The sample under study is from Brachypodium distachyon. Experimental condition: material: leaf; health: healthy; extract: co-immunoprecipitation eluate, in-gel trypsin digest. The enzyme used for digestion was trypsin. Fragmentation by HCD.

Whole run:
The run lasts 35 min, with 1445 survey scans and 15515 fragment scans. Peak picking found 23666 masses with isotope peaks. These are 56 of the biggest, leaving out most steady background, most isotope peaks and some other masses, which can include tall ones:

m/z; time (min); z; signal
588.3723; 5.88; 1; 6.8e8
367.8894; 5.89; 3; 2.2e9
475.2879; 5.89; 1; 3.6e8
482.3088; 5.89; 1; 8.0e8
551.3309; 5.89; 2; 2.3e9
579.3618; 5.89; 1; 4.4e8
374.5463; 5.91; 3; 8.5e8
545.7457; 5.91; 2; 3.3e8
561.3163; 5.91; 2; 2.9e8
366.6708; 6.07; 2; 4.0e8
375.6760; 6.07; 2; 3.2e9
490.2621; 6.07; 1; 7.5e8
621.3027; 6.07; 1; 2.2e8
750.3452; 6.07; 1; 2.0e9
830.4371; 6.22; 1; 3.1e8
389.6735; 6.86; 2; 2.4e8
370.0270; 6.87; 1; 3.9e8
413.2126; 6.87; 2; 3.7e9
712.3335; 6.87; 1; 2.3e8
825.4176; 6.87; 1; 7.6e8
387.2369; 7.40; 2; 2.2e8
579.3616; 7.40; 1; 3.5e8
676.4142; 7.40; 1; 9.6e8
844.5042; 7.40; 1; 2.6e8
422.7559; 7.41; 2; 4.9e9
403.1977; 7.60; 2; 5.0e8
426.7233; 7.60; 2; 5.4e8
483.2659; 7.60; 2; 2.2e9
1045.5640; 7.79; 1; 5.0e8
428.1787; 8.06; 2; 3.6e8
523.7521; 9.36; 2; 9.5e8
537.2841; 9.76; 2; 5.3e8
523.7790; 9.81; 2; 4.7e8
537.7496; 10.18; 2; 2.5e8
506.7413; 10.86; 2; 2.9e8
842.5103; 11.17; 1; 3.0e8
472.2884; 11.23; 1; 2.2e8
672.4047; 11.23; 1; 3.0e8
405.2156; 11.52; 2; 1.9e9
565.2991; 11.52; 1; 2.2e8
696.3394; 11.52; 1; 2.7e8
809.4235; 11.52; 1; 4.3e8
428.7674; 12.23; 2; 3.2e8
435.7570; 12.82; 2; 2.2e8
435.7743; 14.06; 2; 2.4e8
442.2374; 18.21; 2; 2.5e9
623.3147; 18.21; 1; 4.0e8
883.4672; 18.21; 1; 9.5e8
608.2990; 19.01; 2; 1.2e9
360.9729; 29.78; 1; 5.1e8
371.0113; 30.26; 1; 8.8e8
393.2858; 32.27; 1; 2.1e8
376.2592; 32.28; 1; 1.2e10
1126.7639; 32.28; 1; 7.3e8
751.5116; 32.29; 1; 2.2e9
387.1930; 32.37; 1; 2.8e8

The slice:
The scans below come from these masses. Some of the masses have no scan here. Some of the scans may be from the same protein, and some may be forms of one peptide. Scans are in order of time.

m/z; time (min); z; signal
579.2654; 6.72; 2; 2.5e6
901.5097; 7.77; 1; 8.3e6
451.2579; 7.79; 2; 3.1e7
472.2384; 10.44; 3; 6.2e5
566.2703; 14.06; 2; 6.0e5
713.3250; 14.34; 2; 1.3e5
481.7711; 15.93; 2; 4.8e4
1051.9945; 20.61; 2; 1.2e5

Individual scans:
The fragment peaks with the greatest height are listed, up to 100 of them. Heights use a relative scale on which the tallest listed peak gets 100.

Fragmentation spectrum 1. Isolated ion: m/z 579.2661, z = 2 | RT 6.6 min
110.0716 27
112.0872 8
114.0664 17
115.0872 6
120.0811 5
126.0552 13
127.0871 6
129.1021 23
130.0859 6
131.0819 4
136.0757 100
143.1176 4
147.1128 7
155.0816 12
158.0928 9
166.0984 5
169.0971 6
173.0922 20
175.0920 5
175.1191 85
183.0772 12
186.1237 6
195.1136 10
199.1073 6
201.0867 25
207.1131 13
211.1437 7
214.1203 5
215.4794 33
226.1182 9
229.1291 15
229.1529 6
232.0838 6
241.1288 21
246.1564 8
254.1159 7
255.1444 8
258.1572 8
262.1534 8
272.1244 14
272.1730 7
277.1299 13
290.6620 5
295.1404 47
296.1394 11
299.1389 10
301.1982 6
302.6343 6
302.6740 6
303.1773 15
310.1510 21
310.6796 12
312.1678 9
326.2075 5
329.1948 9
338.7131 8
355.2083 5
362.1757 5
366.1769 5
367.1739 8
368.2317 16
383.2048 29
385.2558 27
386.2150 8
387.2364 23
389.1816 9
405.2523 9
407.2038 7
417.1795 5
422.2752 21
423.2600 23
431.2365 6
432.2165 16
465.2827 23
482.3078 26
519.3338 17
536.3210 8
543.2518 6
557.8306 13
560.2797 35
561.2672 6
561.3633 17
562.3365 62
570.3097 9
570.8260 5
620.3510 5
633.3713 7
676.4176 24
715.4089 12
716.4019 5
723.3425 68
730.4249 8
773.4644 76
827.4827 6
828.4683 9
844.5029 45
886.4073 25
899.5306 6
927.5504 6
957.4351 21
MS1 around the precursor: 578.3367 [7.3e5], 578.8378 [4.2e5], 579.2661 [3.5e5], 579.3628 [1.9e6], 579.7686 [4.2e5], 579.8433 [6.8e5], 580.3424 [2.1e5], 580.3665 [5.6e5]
Fragment matches: 175.1191 = y1; 246.1564 = y2; 303.1773 = y3; 432.2165 = y4; 560.2797 = y5; 723.3425 = y6; 362.1757 = y6(2+); 886.4073 = y7; 957.4351 = y8; 201.0867 = b2; 272.1244 = b3; 158.0928 = y1-17; 229.1291 = y2-17; 543.2518 = y5-17; 183.0772 = b2-18; 254.1159 = b3-18; 417.1795 = b4-18; 173.0922 = a2; 112.0872 = immonium R-17; 136.0757 = immonium Y
What it could be: {"EAAYYQQ[+0.9840]GAR": "favoured, 80%", "EAAYYQ[+0.9840]QGAR": "outside chance, 20%"}
Source protein: Fructose-bisphosphate aldolase (LOC100836194, I1IN47)

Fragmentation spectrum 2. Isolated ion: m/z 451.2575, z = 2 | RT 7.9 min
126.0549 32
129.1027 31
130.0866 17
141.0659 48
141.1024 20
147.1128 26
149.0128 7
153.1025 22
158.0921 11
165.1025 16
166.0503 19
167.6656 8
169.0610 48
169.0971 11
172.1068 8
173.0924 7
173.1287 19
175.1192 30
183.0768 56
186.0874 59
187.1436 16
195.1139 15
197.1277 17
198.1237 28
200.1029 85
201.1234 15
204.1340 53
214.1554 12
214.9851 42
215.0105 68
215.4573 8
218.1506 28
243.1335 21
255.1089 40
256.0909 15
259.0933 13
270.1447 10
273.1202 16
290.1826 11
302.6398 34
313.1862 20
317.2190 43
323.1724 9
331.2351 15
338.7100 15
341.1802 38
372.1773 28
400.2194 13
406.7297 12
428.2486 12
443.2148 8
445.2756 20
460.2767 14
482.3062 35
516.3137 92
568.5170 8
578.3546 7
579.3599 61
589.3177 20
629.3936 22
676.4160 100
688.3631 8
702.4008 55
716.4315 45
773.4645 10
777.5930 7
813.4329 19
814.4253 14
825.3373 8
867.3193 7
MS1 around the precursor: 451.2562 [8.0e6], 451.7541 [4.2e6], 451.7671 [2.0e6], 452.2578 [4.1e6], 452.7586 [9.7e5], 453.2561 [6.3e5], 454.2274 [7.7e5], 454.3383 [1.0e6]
Fragment matches: 147.1128 = y1; 204.1340 = y2; 317.2190 = y3; 445.2756 = y4; 516.3137 = y5; 629.3936 = y6; 716.4315 = y7; 186.0874 = b2; 273.1202 = b3; 129.1027 = y1-18; 130.0866 = y1-17; 428.2486 = y4-17; 406.7297 = y8-18(2+); 169.0610 = b2-17; 255.1089 = b3-18; 256.0909 = b3-17; 158.0921 = a2; 313.1862 = int. LAQ; 400.2194 = int. SLAQ
What it could be: {"ANSLAQLGK": "secure, 98%"}
Source protein: Fructose-bisphosphate aldolase (LOC100836194, I1IN47)

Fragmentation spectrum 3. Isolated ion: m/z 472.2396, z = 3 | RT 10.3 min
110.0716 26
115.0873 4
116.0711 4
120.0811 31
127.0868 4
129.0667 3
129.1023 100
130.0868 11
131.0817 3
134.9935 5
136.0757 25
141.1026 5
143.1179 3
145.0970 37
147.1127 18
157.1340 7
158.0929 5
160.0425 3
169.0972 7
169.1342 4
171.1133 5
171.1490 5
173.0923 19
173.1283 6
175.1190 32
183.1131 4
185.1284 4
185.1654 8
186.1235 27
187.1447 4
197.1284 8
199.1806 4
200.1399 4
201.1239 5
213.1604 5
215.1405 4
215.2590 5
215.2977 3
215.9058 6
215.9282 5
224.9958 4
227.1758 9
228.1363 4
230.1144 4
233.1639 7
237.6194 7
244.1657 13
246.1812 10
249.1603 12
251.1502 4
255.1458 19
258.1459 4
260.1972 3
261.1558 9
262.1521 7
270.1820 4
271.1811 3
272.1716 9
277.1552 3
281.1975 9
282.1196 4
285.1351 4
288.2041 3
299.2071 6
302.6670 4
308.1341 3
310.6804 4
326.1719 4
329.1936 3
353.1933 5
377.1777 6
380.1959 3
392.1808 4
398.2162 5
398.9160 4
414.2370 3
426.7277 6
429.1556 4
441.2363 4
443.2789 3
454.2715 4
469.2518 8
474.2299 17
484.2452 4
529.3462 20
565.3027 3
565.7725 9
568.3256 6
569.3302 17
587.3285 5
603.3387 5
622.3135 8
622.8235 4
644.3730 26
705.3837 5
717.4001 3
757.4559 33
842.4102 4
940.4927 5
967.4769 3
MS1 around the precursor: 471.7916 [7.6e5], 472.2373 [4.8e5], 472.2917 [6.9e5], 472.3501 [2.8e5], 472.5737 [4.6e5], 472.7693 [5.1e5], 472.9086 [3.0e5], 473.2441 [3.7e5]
Fragment matches: 175.1190 = y1; 377.1777 = y3; 474.2299 = y4; 237.6194 = y4(2+); 277.1552 = b2; 842.4102 = b7; 158.0929 = y1-17; 255.1458 = b4-18(2+); 249.1603 = a2; 110.0716 = immonium H; 136.0757 = immonium Y
What it could be: {"IYLHEEGVPSDR": "uncertain, 40%"}
Source protein: Major facilitator superfamily (MFS) profile domain-containing protein (LOC100825841, I1I5R4), if the peptide is right

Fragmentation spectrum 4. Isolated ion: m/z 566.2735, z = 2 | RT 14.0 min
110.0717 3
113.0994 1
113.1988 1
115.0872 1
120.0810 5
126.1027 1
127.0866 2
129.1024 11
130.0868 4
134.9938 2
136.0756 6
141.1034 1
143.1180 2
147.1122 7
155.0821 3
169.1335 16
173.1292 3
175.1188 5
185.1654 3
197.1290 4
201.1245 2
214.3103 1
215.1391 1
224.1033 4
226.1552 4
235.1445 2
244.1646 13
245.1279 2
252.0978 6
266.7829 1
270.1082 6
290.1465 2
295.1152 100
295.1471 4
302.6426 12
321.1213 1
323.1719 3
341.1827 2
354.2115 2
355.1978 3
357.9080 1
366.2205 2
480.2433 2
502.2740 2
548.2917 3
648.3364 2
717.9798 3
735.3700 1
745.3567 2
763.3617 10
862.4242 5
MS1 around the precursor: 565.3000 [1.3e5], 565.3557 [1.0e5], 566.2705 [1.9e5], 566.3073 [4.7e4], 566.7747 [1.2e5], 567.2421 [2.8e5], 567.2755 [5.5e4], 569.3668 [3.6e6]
Fragment matches: no ion series assigned
What it could be: not identified

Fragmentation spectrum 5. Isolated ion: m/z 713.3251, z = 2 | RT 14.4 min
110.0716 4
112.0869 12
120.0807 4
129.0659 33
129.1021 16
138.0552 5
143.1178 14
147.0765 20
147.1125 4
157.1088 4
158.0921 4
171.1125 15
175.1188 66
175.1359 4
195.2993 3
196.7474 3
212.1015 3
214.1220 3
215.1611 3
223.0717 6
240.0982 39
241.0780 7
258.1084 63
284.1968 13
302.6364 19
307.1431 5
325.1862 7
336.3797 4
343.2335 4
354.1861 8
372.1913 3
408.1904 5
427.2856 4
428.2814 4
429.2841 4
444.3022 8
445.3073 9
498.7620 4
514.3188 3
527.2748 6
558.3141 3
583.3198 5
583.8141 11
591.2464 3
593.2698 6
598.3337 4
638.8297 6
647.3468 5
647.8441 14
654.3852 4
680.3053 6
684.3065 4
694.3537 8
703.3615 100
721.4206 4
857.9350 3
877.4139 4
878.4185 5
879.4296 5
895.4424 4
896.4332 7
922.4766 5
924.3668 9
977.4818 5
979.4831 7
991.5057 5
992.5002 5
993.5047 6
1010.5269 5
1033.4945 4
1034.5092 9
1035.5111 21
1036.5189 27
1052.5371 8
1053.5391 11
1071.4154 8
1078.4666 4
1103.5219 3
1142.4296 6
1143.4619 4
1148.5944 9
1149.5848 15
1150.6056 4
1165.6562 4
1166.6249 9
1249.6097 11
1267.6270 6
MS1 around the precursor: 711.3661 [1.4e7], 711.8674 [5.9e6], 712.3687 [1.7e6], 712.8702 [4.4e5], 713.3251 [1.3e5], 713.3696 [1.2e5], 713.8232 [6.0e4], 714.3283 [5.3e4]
Fragment matches: 147.1125 = y1; 307.1431 = y3; 408.1904 = y4; 593.2698 = y6; 680.3053 = y7; 924.3668 = y9; 1071.4154 = y10; 171.1125 = b2; 284.1968 = b3; 129.1021 = y1-18; 143.1178 = a2
What it could be: {"GILAM[+15.9949]DESNATCGK": "probable, 90%"}
Source protein: Fructose-bisphosphate aldolase (LOC100836194, I1IN47)

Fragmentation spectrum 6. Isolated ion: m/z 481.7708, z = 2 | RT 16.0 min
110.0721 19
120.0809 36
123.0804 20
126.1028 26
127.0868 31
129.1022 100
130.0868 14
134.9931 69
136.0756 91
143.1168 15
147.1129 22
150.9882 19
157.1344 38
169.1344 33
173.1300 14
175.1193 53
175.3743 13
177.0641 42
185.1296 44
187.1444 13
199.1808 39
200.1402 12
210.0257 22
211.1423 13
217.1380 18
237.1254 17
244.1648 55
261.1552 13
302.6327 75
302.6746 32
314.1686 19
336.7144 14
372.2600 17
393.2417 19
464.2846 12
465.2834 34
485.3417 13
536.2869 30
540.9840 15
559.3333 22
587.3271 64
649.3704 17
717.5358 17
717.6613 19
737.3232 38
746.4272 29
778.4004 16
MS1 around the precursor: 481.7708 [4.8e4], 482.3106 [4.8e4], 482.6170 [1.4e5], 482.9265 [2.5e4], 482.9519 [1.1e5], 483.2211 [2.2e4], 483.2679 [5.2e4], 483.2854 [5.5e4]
Fragment matches: 147.1129 = y1; 261.1552 = y3; 536.2869 = y6; 649.3704 = y7; 778.4004 = y8; 185.1296 = b2; 314.1686 = b3; 129.1022 = y1-18; 130.0868 = y1-17; 157.1344 = a2; 120.0809 = immonium F
What it could be: {"IAELGFAGGK": "secure, 98%"}
Source protein: XS domain-containing protein (LOC100841373, I1H9I6)

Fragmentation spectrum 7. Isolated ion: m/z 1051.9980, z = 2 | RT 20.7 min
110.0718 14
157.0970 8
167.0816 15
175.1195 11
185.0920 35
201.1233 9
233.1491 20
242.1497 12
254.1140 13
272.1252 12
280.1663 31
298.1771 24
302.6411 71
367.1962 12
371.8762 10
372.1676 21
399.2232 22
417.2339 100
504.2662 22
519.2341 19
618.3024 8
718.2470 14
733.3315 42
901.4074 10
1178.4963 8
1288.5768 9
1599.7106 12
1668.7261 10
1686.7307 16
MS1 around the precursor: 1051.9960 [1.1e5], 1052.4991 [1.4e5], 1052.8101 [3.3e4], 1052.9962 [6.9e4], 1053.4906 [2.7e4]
Fragment matches: 233.1491 = y2; 417.2339 = y4; 504.2662 = y5; 372.1676 = b3; 519.2341 = b4; 618.3024 = b5; 733.3315 = b6; 901.4074 = b8; 1599.7106 = b18; 1686.7307 = b19; 399.2232 = y4-18; 1668.7261 = b19-18; 157.0970 = int. PS-28; 167.0816 = int. PS-18; 185.0920 = int. PS; 201.1233 = int. SL; 254.1140 = int. SPS-18; 272.1252 = int. SPS; 280.1663 = int. PSL-18; 298.1771 = int. PSL; 110.0718 = immonium H
What it could be: {"FSHFVDPAGGASGGPSGASPSLT": "probable, 90%"}
Source protein: V-type proton ATPase subunit D (LOC100824871, I1J2G8)

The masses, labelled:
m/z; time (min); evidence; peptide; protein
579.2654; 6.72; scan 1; EAAYYQQ[+0.9840]GAR (site uncertain); Fructose-bisphosphate aldolase (I1IN47)
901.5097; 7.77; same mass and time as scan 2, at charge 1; ANSLAQLGK; Fructose-bisphosphate aldolase (I1IN47)
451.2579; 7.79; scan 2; ANSLAQLGK; Fructose-bisphosphate aldolase (I1IN47)
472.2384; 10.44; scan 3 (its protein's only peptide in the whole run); IYLHEEGVPSDR (only a guess); Major facilitator superfamily (MFS) profile domain-containing protein (I1I5R4), if the peptide is right (rests on one peptide)
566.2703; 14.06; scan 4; no label; -
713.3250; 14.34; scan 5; GILAM[+15.9949]DESNATCGK; Fructose-bisphosphate aldolase (I1IN47)
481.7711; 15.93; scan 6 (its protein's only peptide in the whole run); IAELGFAGGK; XS domain-containing protein (I1H9I6) (rests on one peptide)
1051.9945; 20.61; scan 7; FSHFVDPAGGASGGPSGASPSLT; V-type proton ATPase subunit D (I1J2G8)

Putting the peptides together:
- Scans 1, 2 and 5: 3 peptides of Fructose-bisphosphate aldolase (LOC100836194, I1IN47). These scans cover residues 58-71, 163-172 and 359-367 of its 388 residues.